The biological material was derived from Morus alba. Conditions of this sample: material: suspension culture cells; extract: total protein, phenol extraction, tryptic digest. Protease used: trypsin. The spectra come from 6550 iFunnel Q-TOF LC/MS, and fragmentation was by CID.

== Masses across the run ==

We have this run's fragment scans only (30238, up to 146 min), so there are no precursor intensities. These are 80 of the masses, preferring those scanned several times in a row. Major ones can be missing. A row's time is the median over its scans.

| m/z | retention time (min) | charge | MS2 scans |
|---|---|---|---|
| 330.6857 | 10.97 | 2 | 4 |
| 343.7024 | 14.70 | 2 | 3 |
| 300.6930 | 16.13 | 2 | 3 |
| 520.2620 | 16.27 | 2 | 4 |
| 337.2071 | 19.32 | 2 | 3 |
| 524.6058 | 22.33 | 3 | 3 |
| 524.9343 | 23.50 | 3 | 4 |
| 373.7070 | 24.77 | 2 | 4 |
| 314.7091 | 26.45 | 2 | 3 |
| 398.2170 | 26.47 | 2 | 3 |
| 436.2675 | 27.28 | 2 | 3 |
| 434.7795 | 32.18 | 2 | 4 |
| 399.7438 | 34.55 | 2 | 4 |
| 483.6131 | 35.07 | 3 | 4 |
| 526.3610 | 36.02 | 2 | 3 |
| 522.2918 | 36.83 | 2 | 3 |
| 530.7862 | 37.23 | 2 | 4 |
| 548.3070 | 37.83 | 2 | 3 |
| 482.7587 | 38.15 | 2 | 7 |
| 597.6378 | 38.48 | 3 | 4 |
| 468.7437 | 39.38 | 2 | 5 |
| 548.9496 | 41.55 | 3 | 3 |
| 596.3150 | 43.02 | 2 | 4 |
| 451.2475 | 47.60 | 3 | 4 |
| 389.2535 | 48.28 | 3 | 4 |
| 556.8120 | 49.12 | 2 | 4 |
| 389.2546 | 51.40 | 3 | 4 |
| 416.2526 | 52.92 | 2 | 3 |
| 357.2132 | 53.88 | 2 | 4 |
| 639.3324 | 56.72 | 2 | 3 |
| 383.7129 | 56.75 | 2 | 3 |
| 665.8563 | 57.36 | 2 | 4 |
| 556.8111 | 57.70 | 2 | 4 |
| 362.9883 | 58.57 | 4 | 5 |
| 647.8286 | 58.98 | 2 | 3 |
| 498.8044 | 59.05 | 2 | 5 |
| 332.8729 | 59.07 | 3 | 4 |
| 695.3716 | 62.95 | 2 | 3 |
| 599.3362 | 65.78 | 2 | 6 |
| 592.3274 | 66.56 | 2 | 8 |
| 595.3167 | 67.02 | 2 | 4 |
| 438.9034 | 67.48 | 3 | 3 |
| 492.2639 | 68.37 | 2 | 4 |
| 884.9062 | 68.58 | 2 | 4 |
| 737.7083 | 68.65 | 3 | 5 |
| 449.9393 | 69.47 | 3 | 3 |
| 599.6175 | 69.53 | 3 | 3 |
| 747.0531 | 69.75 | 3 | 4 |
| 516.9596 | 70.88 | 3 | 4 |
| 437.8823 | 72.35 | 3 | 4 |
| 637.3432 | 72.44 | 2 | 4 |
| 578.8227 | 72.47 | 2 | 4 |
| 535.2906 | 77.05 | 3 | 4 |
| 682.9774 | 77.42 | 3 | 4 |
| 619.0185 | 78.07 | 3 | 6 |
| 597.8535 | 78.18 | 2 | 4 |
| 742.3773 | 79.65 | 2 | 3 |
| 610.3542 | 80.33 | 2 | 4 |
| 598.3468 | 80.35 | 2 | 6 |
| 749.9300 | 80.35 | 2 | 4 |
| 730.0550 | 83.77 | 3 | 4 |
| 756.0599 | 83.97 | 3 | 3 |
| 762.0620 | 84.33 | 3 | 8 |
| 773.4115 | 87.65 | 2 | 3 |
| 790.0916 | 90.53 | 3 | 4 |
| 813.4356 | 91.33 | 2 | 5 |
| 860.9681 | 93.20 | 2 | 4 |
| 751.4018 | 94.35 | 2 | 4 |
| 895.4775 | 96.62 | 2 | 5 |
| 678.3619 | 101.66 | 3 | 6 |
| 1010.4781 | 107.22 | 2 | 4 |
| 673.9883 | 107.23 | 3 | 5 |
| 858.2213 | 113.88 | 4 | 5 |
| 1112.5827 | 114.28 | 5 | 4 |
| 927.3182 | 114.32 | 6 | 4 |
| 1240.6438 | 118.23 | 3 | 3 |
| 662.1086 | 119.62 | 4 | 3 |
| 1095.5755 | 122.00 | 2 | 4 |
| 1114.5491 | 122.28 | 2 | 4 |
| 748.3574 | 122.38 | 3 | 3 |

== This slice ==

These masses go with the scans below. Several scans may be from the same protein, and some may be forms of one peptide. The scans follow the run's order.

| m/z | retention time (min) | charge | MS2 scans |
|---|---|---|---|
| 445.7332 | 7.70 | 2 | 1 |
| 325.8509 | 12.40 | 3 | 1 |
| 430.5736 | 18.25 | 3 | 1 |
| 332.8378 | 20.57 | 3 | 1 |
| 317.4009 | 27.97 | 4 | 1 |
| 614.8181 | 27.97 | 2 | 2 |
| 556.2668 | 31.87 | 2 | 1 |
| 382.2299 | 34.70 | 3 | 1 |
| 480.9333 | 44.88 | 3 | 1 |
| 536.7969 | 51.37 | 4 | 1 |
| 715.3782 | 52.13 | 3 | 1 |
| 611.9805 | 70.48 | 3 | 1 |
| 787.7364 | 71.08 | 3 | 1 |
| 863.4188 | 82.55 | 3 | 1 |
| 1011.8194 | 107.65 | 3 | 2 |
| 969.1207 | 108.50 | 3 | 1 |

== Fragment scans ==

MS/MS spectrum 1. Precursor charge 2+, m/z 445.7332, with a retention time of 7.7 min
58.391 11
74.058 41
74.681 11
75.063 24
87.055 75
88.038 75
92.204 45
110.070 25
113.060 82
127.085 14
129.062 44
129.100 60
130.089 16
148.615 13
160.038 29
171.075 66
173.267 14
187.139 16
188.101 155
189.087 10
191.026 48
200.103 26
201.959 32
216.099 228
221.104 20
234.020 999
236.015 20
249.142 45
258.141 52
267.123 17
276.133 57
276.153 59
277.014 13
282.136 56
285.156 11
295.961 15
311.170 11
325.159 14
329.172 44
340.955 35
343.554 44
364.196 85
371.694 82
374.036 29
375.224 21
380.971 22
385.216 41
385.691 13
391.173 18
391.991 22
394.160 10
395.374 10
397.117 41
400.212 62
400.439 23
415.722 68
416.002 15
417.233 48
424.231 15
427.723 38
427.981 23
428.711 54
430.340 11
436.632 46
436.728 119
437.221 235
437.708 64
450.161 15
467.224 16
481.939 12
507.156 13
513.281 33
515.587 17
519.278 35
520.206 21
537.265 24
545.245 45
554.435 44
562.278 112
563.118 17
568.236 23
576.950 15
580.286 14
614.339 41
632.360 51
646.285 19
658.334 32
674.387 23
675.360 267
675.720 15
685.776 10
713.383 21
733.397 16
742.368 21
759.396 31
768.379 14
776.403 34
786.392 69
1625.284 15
Fragment ions: 276.15 y2 +EK | 391.17 y3 +D | 562.28 y4 +K(+43.01) | 675.36 y5 +I | 776.40 y6 +T | 216.10 b2 +NT | 329.17 b3 +I | 129.10 y1-H2O | 258.14 y2-H2O | 545.25 y4-NH3 | 658.33 y5-NH3 | 311.17 b3-H2O | 87.06 a1 | 188.10 a2 | 436.73 precursor-H2O++ | 437.22 precursor-NH3++ | 400.21 IK(+43.01)D internal | 88.04 Imm-D
Sequence: NTIK(+43.01)DEK
Confidence in the match: probable, 90%
Close rivals: none

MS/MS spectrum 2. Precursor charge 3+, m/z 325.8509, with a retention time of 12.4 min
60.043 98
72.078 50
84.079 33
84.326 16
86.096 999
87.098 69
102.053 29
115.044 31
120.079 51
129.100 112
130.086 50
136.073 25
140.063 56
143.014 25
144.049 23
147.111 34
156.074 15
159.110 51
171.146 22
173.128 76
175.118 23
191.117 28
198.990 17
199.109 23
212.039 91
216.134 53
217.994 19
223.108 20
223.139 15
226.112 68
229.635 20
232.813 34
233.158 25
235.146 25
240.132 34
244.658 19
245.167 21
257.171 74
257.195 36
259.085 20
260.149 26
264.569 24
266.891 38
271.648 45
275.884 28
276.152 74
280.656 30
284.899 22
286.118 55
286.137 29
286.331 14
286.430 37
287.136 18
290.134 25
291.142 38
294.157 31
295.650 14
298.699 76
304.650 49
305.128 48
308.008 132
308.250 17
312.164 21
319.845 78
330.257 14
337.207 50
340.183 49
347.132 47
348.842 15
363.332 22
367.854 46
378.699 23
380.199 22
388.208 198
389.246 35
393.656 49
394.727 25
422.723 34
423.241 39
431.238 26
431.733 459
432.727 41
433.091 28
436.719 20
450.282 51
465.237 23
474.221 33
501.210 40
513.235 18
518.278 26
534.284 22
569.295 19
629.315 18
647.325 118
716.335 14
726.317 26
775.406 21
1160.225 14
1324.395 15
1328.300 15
Fragment ions: 147.11 y1 +K | 276.15 y2 +E | 389.25 y3 +I | 518.28 y4 +E | 647.33 y5 +E | 775.41 y6 +K | 388.21 y6++ | 431.73 y7++ +S | 229.64 b4++ | 294.16 b5++ +E | 129.10 y1-H2O | 130.09 y1-NH3 | 629.32 y5-H2O | 422.72 y7-H2O++ | 569.30 b5-H2O | 173.13 a2 | 319.85 precursor-H2O+++ | 216.13 SK internal | 474.22 SKEE internal | 86.10 Imm-L/I | 87.10 Imm-L/I isotope
Sequence: LSKEEIEK
Confidence in the match: confident, 99%
Close rivals: none

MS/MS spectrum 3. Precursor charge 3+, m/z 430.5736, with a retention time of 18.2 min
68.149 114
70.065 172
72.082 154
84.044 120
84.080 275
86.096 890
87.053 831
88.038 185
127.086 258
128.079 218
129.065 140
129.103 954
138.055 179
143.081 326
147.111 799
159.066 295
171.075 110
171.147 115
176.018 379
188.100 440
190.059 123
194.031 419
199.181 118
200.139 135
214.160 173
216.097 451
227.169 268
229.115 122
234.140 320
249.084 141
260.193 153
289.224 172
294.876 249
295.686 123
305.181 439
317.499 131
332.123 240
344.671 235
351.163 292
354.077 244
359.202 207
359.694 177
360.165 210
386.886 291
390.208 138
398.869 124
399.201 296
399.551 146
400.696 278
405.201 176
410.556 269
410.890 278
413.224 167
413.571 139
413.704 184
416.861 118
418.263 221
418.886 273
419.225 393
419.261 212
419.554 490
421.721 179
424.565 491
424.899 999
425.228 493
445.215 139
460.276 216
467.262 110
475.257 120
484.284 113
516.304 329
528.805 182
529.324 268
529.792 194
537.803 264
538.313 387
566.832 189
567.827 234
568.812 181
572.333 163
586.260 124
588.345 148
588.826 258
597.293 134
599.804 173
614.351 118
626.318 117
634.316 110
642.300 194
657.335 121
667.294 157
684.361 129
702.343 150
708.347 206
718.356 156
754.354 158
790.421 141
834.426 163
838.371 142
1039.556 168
Fragment ions: 147.11 y1 +K | 234.14 y2 +S | 305.18 y3 +A | 418.26 y4 +I | 790.42 y7 +DEK | 537.80 y9++ +IK(+43.01) | 588.35 y10++ +T | 216.10 b2 +NT | 529.32 y5-NH3 | 528.81 y9-H2O++ | 597.29 b5-H2O | 1039.56 b9-NH3 | 87.05 a1 | 188.10 a2 | 424.57 precursor-H2O+++ | 424.90 precursor-NH3+++ | 84.04 Imm-E-H2O | 84.08 Imm-K-NH3 | 86.10 Imm-L/I | 88.04 Imm-D
Sequence: NTIK(+43.01)DEKIASK
Confidence in the match: likely, 65%
Close rivals: NTIKDEK(+43.01)IASK - unlikely, 20%
The doubt is over which residue is modified.

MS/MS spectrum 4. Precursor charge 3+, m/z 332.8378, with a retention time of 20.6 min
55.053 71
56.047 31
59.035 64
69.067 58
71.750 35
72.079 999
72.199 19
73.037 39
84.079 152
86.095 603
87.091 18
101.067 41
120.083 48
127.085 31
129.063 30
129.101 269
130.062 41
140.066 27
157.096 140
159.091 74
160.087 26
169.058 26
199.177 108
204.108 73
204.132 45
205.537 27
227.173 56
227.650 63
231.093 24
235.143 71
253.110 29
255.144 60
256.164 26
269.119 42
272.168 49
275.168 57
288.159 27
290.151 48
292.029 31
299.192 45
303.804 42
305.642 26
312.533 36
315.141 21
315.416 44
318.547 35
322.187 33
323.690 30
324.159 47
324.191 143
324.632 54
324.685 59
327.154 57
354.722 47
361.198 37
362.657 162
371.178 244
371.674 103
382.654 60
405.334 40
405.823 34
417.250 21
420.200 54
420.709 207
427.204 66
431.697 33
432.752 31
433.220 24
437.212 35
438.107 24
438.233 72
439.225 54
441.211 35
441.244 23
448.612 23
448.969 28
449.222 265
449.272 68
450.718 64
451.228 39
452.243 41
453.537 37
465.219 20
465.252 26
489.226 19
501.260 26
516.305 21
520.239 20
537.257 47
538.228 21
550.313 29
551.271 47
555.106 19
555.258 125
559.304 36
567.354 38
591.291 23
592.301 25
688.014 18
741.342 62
Fragment ions: 290.15 y2 +DR | 427.20 y3 +H | 555.26 y4 +Q | 741.34 y5 +W | 371.18 y5++ | 420.71 y6++ +V | 449.22 y7++ +G | 157.10 b2 +VG | 256.16 b3 +V | 537.26 y4-H2O | 538.23 y4-NH3 | 362.66 y5-NH3++ | 129.10 a2 | 551.27 VWQH internal | 72.08 Imm-V | 159.09 Imm-W
Sequence: VGVWQHDR
Confidence in the match: confident, 99%
Close rivals: none

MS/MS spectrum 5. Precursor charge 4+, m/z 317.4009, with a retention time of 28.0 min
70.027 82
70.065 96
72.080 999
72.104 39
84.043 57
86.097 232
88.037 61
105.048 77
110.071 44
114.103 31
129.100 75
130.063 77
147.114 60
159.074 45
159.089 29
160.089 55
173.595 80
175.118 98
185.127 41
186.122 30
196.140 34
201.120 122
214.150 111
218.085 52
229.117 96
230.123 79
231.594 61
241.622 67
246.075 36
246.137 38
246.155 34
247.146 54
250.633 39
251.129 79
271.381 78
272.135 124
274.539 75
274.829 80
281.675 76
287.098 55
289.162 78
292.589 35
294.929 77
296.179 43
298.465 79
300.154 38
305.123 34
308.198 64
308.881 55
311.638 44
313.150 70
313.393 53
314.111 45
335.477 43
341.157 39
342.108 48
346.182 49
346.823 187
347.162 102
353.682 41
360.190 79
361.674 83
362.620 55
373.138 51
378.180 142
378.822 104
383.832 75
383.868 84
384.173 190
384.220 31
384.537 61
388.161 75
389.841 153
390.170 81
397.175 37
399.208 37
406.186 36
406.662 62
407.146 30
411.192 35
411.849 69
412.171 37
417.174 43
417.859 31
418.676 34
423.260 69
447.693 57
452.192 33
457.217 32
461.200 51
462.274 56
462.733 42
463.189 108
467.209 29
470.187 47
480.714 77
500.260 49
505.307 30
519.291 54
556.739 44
Fragment ions: 175.12 y1 +R | 289.16 y2 +N | 346.18 y3 +G | 173.60 y3++ | 314.11 y5++ +D(+37.96)Q | 406.66 y7++ +AN | 463.19 y8++ +I | 229.12 b2 +VE | 272.14 y2-NH3 | 457.22 y4-NH3 | 362.62 y6-NH3++ | 201.12 a2 | 313.15 precursor-NH3++++ | 72.08 Imm-V | 84.04 Imm-E-H2O | 86.10 Imm-L/I
Sequence: VEIIANDQGNR plus a potassium ion in place of a proton (+37.956 Da), site not determined
Confidence in the match: possible, 45%
Close rivals: none

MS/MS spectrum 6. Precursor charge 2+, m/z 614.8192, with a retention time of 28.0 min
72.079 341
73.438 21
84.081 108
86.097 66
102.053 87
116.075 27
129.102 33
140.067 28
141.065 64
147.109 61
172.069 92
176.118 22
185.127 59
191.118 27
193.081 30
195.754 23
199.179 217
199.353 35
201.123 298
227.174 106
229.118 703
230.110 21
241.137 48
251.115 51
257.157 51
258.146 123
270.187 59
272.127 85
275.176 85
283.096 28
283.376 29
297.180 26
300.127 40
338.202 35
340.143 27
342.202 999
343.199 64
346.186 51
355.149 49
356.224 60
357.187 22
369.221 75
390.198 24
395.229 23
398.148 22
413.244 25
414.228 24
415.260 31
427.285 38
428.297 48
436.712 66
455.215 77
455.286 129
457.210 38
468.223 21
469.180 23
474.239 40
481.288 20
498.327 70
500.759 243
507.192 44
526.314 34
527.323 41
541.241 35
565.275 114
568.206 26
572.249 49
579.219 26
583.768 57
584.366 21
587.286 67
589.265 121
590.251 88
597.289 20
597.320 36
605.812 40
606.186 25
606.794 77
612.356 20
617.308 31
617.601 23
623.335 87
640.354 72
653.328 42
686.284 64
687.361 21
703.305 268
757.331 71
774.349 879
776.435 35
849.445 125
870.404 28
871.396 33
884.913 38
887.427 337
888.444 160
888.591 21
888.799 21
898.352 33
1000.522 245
Fragment ions: 346.19 y3 +GNR | 474.24 y4 +Q | 589.27 y5 +D | 703.31 y6 +N | 774.35 y7 +A | 887.43 y8 +I | 1000.52 y9 +I | 500.76 y9++ | 565.28 y10++ +E | 229.12 b2 +VE | 342.20 b3 +I | 455.29 b4 +I | 526.31 b5 +A | 640.35 b6 +N | 457.21 y4-NH3 | 572.25 y5-NH3 | 686.28 y6-NH3 | 757.33 y7-NH3 | 870.40 y8-NH3 | 623.34 b6-NH3 | 201.12 a2 | 498.33 a5 | 605.81 precursor-H2O++ | 172.07 GN internal | 185.13 IA internal | 199.18 II-CO internal | 227.17 II internal | 300.13 QGN internal | 72.08 Imm-V | 86.10 Imm-L/I | 102.05 Imm-E
Sequence: VEIIANDQGNR
Confidence in the match: confident, 99%
Close rivals: none

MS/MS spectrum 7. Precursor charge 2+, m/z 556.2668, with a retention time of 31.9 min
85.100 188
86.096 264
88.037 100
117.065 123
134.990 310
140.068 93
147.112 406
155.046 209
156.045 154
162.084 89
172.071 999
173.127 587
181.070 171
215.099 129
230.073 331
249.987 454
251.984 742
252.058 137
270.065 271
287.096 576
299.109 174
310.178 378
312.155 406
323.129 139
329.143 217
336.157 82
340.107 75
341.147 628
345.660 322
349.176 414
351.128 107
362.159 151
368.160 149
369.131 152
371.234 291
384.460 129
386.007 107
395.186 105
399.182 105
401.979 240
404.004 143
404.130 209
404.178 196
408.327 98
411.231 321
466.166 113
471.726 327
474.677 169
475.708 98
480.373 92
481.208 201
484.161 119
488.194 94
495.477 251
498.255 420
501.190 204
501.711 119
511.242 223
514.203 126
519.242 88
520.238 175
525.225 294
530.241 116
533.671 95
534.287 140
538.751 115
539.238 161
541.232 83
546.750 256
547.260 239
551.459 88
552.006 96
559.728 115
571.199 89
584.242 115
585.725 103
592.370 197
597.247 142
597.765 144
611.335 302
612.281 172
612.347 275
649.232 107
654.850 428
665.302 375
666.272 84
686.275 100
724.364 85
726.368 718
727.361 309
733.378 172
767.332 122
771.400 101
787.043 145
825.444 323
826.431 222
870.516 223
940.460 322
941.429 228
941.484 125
Fragment ions: 147.11 y1 +K | 310.18 y2 +Y | 411.23 y3 +T | 498.26 y4 +S | 611.34 y5 +L | 726.37 y6 +D | 825.44 y7 +V | 940.46 y8 +D | 172.07 b2 +GN | 287.10 b3 +D | 501.19 b5 +VD | 519.24 y9-NH3++ | 155.05 b2-NH3 | 368.16 b4-H2O | 484.16 b5-NH3 | 597.25 b6-NH3 | 547.26 precursor-H2O++ | 329.14 NDV internal | 86.10 Imm-L/I
Sequence: GNDVDLSTYK
Confidence in the match: confident, 99%
Close rivals: none

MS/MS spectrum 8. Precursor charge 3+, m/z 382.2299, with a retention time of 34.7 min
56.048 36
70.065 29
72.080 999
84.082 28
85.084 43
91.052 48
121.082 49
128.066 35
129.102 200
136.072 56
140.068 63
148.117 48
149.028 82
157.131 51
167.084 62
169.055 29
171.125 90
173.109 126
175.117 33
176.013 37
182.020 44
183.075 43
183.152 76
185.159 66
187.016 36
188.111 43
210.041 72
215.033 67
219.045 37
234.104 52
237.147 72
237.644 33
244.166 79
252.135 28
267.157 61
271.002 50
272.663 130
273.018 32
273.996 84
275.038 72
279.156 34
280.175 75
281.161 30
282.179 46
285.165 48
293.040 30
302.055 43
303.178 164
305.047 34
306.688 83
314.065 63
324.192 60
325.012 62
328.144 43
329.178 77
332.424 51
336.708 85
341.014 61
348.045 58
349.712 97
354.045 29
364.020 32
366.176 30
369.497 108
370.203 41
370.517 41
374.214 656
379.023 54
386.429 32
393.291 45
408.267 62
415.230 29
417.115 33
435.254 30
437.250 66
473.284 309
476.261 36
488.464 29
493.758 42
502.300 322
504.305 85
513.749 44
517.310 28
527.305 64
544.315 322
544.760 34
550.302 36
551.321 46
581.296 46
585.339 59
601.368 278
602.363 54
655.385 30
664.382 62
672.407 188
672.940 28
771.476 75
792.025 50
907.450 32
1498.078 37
Fragment ions: 175.12 y1 +R | 303.18 y2 +Q | 374.21 y3 +A | 473.28 y4 +V | 237.15 y4++ | 544.32 y5 +A | 272.66 y5++ | 502.30 b4 | 601.37 b5 +V | 672.41 b6 +A | 336.71 b6++ | 771.48 b7 +V | 285.17 y2-H2O | 655.39 b6-NH3 | 70.07 Imm-P | 72.08 Imm-V | 84.08 Imm-K-NH3
Sequence: KPLYVAVAQR
Confidence in the match: probable, 90%
Close rivals: none

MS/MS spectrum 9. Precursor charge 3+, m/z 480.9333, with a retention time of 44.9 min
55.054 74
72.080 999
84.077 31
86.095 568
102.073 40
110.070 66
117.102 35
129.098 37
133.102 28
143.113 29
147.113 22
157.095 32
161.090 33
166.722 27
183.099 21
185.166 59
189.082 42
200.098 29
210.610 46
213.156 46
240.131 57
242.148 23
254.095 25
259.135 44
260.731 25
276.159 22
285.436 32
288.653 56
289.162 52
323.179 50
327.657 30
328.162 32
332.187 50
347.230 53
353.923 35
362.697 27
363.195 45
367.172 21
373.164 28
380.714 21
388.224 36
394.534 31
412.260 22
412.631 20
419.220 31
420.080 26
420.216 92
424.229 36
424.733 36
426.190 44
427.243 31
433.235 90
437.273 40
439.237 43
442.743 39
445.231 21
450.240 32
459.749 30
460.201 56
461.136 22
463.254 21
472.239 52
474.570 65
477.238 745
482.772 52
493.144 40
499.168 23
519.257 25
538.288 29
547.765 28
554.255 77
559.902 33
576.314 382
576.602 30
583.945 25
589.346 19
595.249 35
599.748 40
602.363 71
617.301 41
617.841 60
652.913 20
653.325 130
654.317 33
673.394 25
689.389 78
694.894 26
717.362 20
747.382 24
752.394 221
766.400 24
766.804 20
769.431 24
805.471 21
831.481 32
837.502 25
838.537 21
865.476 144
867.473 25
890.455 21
Fragment ions: none
Sequence: none found

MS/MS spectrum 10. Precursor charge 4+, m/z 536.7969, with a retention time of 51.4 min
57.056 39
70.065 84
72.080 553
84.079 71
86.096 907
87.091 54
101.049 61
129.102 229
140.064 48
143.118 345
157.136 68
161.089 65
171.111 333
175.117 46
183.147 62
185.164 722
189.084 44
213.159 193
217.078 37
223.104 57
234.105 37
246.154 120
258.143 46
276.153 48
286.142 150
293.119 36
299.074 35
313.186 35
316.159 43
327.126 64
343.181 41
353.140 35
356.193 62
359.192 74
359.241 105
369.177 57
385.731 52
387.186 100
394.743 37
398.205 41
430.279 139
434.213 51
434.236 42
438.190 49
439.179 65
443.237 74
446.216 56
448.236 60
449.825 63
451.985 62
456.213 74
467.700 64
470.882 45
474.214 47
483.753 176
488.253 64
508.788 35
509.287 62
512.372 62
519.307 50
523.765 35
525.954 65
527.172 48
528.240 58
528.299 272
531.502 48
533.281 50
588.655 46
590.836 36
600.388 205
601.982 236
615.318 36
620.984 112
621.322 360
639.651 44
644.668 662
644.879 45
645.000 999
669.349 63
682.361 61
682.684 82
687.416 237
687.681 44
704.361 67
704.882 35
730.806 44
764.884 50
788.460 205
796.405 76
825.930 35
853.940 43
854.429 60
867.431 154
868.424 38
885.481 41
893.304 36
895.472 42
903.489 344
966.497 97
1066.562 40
Fragment ions: 276.15 y2 +EK | 867.43 y7 | 434.21 y7++ | 533.28 y9++ +VV | 853.94 y15++ | 601.98 y16+++ +P | 620.98 y17+++ +G | 644.67 y18+++ +A | 682.36 y19+++ +I | 213.16 b2 +VI | 966.50 b10 | 483.75 b10++ | 129.10 y1-H2O | 258.14 y2-H2O | 387.19 y3-H2O | 223.10 y4-NH3++ | 185.16 a2 | 313.19 VVN internal | 327.13 GPGD internal | 398.21 PGDK internal | 70.07 Imm-P | 72.08 Imm-V | 86.10 Imm-L/I | 645.00 y18+++ isotope
Sequence: VIAGPGDKPMIVVNYKGEEK
Confidence in the match: probable, 90%
Close rivals: none

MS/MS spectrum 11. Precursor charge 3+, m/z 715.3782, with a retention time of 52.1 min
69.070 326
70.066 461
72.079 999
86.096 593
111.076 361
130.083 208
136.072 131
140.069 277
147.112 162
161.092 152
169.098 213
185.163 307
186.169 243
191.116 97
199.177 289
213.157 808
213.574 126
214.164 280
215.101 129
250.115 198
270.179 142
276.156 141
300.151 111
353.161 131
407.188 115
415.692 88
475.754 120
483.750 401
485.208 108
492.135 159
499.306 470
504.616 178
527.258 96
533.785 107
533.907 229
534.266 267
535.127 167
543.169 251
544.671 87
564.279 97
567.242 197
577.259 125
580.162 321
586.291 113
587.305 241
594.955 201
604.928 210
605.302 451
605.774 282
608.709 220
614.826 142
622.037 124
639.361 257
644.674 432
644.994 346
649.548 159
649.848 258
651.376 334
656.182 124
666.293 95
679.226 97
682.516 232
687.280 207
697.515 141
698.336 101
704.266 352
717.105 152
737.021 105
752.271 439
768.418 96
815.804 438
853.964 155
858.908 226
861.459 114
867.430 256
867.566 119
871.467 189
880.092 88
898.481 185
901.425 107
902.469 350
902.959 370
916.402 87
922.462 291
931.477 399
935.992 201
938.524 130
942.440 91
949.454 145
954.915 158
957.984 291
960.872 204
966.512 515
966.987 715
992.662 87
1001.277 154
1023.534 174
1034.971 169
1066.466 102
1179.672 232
Same neutral mass as scan 10, in a different charge state. The peaks in common include that scan's b2, b10, b10++, y2 and y7.
Fragment ions: 147.11 y1 +K | 276.16 y2 +E | 867.43 y7 | 902.47 y16++ | 213.16 b2 +VI | 966.51 b10 | 483.75 b10++ | 639.36 b13++ +IVV | 949.45 y8-NH3 | 922.46 y17-NH3++ | 957.98 y18-NH3++ | 861.46 b17-H2O++ | 185.16 a2 | 70.07 Imm-P | 72.08 Imm-V | 86.10 Imm-L/I
Sequence: VIAGPGDKPMIVVNYKGEEK
Confidence in the match: probable, 85%
Close rivals: none

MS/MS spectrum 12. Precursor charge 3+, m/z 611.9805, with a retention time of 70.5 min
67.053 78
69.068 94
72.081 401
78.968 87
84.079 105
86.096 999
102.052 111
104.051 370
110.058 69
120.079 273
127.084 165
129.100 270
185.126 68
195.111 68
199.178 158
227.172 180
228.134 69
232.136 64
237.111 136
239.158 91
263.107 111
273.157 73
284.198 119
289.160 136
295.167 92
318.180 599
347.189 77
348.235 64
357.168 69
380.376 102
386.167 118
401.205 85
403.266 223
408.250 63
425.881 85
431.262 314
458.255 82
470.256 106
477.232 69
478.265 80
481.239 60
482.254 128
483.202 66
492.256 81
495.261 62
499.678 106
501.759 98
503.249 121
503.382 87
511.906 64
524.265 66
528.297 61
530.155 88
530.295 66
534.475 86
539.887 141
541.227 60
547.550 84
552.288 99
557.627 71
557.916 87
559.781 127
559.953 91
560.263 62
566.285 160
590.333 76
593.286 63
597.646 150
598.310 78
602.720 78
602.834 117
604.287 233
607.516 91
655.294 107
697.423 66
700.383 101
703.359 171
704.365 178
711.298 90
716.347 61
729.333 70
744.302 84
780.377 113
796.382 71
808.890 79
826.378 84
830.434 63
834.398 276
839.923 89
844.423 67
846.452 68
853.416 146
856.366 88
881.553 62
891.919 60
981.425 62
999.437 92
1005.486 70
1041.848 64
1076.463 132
Fragment ions: 347.19 y3 +AEK | 604.29 y5 +QE | 703.36 y6 +V | 834.40 y7 +M | 1005.49 y8 +K(+43.01) | 503.25 y8++ | 458.26 b4 | 700.38 b6 +EI | 566.29 b9++ +EK(+43.01)M | 844.42 b14++ | 129.10 y1-H2O | 808.89 y13-NH3++ | 492.26 b8-NH3++ | 72.08 Imm-V | 84.08 Imm-K-NH3 | 86.10 Imm-L/I | 104.05 Imm-M
Sequence: LSKEEIEK(+43.01)MVQEAEK
Confidence in the match: probable, 90%
Close rivals: none

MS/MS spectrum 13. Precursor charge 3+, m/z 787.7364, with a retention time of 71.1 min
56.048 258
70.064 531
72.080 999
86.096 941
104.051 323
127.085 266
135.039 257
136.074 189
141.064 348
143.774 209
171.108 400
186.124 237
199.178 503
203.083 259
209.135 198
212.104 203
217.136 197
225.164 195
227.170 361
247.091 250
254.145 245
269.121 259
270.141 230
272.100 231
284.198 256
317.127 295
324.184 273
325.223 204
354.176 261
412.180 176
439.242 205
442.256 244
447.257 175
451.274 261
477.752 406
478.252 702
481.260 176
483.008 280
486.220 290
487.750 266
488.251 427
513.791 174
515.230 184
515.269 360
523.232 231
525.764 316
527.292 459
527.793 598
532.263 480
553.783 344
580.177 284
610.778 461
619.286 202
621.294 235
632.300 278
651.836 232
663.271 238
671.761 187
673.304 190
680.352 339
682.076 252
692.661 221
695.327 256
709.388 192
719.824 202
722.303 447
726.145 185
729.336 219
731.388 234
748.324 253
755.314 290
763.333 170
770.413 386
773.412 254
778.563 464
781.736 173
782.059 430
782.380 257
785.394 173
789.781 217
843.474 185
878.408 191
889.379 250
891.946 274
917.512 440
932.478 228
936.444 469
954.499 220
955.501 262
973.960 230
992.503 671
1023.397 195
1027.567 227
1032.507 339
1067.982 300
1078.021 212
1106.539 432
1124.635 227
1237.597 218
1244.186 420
Fragment ions: 680.35 y6 | 992.50 y9 +PTN | 1106.54 y10 +N | 553.78 y10++ | 1237.60 y11 +M | 619.29 y11++ | 284.20 b3 +LIG | 954.50 b9 | 477.75 b9++ | 527.29 b10++ +V | 891.95 b17++ | 878.41 y8-NH3 | 487.75 y9-H2O++ | 488.25 y9-NH3++ | 610.78 y11-NH3++ | 932.48 b18-H2O++ | 199.18 a2 | 781.74 precursor-H2O+++ | 782.06 precursor-NH3+++ | 317.13 AMN internal | 70.06 Imm-P | 72.08 Imm-V | 86.10 Imm-L/I | 104.05 Imm-M | 527.79 b10++ isotope | 955.50 b9 isotope
Sequence: LIGDAAK(+43.01)NQVAMNPTNTVFDAK
Confidence in the match: unlikely, 35%
Close rivals: none

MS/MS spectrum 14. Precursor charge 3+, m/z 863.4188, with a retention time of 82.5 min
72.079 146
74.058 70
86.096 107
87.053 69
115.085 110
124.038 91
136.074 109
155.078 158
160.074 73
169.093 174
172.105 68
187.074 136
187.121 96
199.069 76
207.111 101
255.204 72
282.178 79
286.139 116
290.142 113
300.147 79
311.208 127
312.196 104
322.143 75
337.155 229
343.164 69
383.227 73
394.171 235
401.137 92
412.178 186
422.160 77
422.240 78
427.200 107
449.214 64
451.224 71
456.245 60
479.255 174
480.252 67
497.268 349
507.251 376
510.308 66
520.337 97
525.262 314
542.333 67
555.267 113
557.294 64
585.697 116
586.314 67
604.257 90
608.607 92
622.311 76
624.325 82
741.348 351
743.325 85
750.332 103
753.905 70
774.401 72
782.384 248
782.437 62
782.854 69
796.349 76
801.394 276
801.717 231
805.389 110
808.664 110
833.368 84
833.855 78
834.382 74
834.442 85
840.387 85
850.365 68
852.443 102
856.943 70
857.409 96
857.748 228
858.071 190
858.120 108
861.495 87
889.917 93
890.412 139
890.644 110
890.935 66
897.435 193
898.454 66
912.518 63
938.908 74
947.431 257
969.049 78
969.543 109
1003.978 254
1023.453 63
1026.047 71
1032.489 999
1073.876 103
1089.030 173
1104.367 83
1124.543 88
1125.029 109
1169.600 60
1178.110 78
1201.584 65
Against scan 4, this peptide measures about 1591.74 Da heavier. Recurring here: that scan's y2, y3, y4, y5 and y7++.
Fragment ions: 290.14 y2 +DR | 427.20 y3 +H | 555.27 y4 +Q | 741.35 y5 +W | 897.44 y7 +GV | 449.21 y7++ | 833.37 y14++ | 889.92 y15++ +L | 947.43 y16++ +D | 1003.98 y17++ +I | 1032.49 y18++ +G | 1089.03 y19++ +I | 1124.54 y20++ +A | 782.38 y21+++ +P | 1201.58 y22++ +G | 801.39 y22+++ | 187.07 b2 +GE | 412.18 b5 +GPA | 525.26 b6 +I | 796.35 y13-NH3++ | 938.91 y16-NH3++ | 394.17 b5-H2O | 507.25 b6-H2O | 497.27 a6 | 857.41 precursor-H2O+++ | 857.75 precursor-NH3+++ | 286.14 GID internal | 72.08 Imm-V | 86.10 Imm-L/I | 136.07 Imm-Y | 890.41 y15++ isotope
Sequence: GEGPAIGIDLGTTYSC(+57.02)VGVWQHDR
Confidence in the match: probable, 90%
Close rivals: none

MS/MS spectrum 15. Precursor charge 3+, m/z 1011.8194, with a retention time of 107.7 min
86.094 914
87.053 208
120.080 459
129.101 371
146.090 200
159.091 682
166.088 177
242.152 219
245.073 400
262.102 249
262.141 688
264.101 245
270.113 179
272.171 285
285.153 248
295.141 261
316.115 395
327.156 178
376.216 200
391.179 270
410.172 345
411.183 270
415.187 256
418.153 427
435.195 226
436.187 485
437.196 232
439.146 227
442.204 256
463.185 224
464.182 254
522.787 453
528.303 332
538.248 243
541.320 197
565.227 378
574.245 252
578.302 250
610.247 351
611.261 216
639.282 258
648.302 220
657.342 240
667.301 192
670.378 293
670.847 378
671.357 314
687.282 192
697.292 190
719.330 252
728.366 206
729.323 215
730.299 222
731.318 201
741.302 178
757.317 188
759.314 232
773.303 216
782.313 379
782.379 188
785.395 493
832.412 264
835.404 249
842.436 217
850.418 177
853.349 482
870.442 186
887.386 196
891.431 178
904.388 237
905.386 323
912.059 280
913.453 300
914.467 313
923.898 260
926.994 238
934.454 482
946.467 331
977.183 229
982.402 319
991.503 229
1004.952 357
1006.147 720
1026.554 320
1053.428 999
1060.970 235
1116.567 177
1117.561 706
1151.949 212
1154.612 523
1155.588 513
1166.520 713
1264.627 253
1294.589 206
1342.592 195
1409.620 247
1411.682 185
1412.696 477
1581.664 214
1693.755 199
Fragment ions: 262.14 y2 +DK | 391.18 y3 +E | 538.25 y4 +F | 667.30 y5 +E | 782.31 y6 +D | 853.35 y7 +A | 982.40 y8 +E | 1053.43 y9 +A | 1166.52 y10 +L | 1294.59 y11 +Q | 1693.76 y15 | 670.38 b6 | 785.40 b7 +D | 842.44 b8 +G | 913.45 b9 +A | 1026.55 b10 +I | 1154.61 b11 +Q | 670.85 b12++ +W | 870.44 b16++ | 934.45 b17++ +Q | 129.10 y1-H2O | 639.28 y11-NH3++ | 1117.56 b21-H2O++ | 1006.15 precursor-NH3+++ | 242.15 GAI internal | 316.12 EDA internal | 463.19 ADEF internal | 86.09 Imm-L/I | 120.08 Imm-F | 159.09 Imm-W
Sequence: KIEDAIDGAIQWLDGNQLAEADEFEDK
Confidence in the match: confident, 99%
Close rivals: none

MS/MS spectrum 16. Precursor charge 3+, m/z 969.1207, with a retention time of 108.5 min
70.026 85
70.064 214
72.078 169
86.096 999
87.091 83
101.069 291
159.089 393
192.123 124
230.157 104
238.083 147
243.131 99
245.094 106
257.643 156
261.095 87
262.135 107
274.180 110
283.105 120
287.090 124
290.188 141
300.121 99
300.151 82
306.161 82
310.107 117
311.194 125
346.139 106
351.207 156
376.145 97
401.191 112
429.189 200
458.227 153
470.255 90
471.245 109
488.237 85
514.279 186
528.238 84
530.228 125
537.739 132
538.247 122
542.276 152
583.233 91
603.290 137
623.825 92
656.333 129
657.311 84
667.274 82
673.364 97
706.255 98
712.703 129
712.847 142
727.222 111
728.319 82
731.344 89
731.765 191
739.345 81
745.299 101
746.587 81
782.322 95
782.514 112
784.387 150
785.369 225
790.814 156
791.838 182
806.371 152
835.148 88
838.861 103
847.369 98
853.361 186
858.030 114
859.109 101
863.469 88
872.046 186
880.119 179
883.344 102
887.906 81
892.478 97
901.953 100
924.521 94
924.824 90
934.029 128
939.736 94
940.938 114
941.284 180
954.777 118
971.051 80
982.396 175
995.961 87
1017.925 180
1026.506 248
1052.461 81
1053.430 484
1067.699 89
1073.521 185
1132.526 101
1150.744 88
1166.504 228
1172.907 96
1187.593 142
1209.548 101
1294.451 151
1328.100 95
Compared with scan 15, the neutral mass is about 128.10 Da lighter. Recurring here: scan 15's y2, y4, y6, y7, y8, y9 and y10. Shifted by that mass: that scan's b6 to 542.28 (b5 here), b7 to 657.31 (b6 here), b9 to 785.37 (b8 here), b11 to 1026.51 (b10 here).
Fragment ions: 262.14 y2 +DK | 538.25 y4 +FE | 782.32 y6 +DE | 853.36 y7 +A | 982.40 y8 +E | 1053.43 y9 +A | 1166.50 y10 +L | 847.37 y15++ | 243.13 b2 +IE | 429.19 b4 +DA | 542.28 b5 +I | 657.31 b6 +D | 785.37 b8 +GA | 1026.51 b10 +IQ | 838.86 y15-NH3++ | 1052.46 y18-NH3++ | 514.28 a5 | 300.15 DAI internal | 86.10 Imm-L/I | 101.07 Imm-Q | 159.09 Imm-W
Sequence: IEDAIDGAIQWLDGNQLAEADEFEDK
Confidence in the match: confident, 99%
Close rivals: none

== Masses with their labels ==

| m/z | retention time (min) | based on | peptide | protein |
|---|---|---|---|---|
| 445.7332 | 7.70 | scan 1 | NTIK(+43.01)DEK | a variant or close relative of Heat shock 70 kDa protein 4 (W9R8D4) |
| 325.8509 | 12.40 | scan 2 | LSKEEIEK | a variant or close relative of Heat shock 70 kDa protein 4 (W9R8D4) |
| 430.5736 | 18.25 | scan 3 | NTIK(+43.01)DEKIASK (site uncertain) | a variant or close relative of Heat shock 70 kDa protein 4 (W9R8D4) |
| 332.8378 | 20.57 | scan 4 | VGVWQHDR | Heat shock 70 kDa protein 4 (W9R8D4) |
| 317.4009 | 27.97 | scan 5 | VEIIANDQGNR, carrying a potassium ion in place of a proton (+37.956 Da) at an undetermined site (only a guess) | Heat shock 70 kDa protein 4 (W9R8D4), if the peptide is right |
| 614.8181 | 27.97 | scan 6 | VEIIANDQGNR | Heat shock 70 kDa protein 4 (W9R8D4) |
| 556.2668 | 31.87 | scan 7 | GNDVDLSTYK | Glutathione peroxidase (W9QS90) |
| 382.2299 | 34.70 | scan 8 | KPLYVAVAQR | Polyadenylate-binding protein (W9QI86) |
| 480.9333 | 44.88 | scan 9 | unlabelled | - |
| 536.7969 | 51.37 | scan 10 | VIAGPGDKPMIVVNYKGEEK | a variant or close relative of Heat shock 70 kDa protein 4 (W9R8D4) |
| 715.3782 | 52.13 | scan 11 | VIAGPGDKPMIVVNYKGEEK | a variant or close relative of Heat shock 70 kDa protein 4 (W9R8D4) |
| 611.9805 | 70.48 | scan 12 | LSKEEIEK(+43.01)MVQEAEK | a variant or close relative of Heat shock 70 kDa protein 4 (W9R8D4) |
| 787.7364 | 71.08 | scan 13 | LIGDAAK(+43.01)NQVAMNPTNTVFDAK (only a guess) | a variant or close relative of Heat shock 70 kDa protein 4 (W9R8D4), if the peptide is right |
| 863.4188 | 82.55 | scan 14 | GEGPAIGIDLGTTYSC(+57.02)VGVWQHDR | Heat shock 70 kDa protein 4 (W9R8D4) |
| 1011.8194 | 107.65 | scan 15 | KIEDAIDGAIQWLDGNQLAEADEFEDK | a variant or close relative of Heat shock 70 kDa protein 4 (W9R8D4) |
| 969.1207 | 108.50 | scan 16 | IEDAIDGAIQWLDGNQLAEADEFEDK | a variant or close relative of Heat shock 70 kDa protein 4 (W9R8D4) |

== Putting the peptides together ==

- Scans 1, 2, 3, 4, 6, 10, 11, 12, 14, 15 and 16: 10 peptides of Heat shock 70 kDa protein 4 (L484_026318, W9R8D4, Morus notabilis) or of its close relatives. Scans 5 and 13 may belong here too.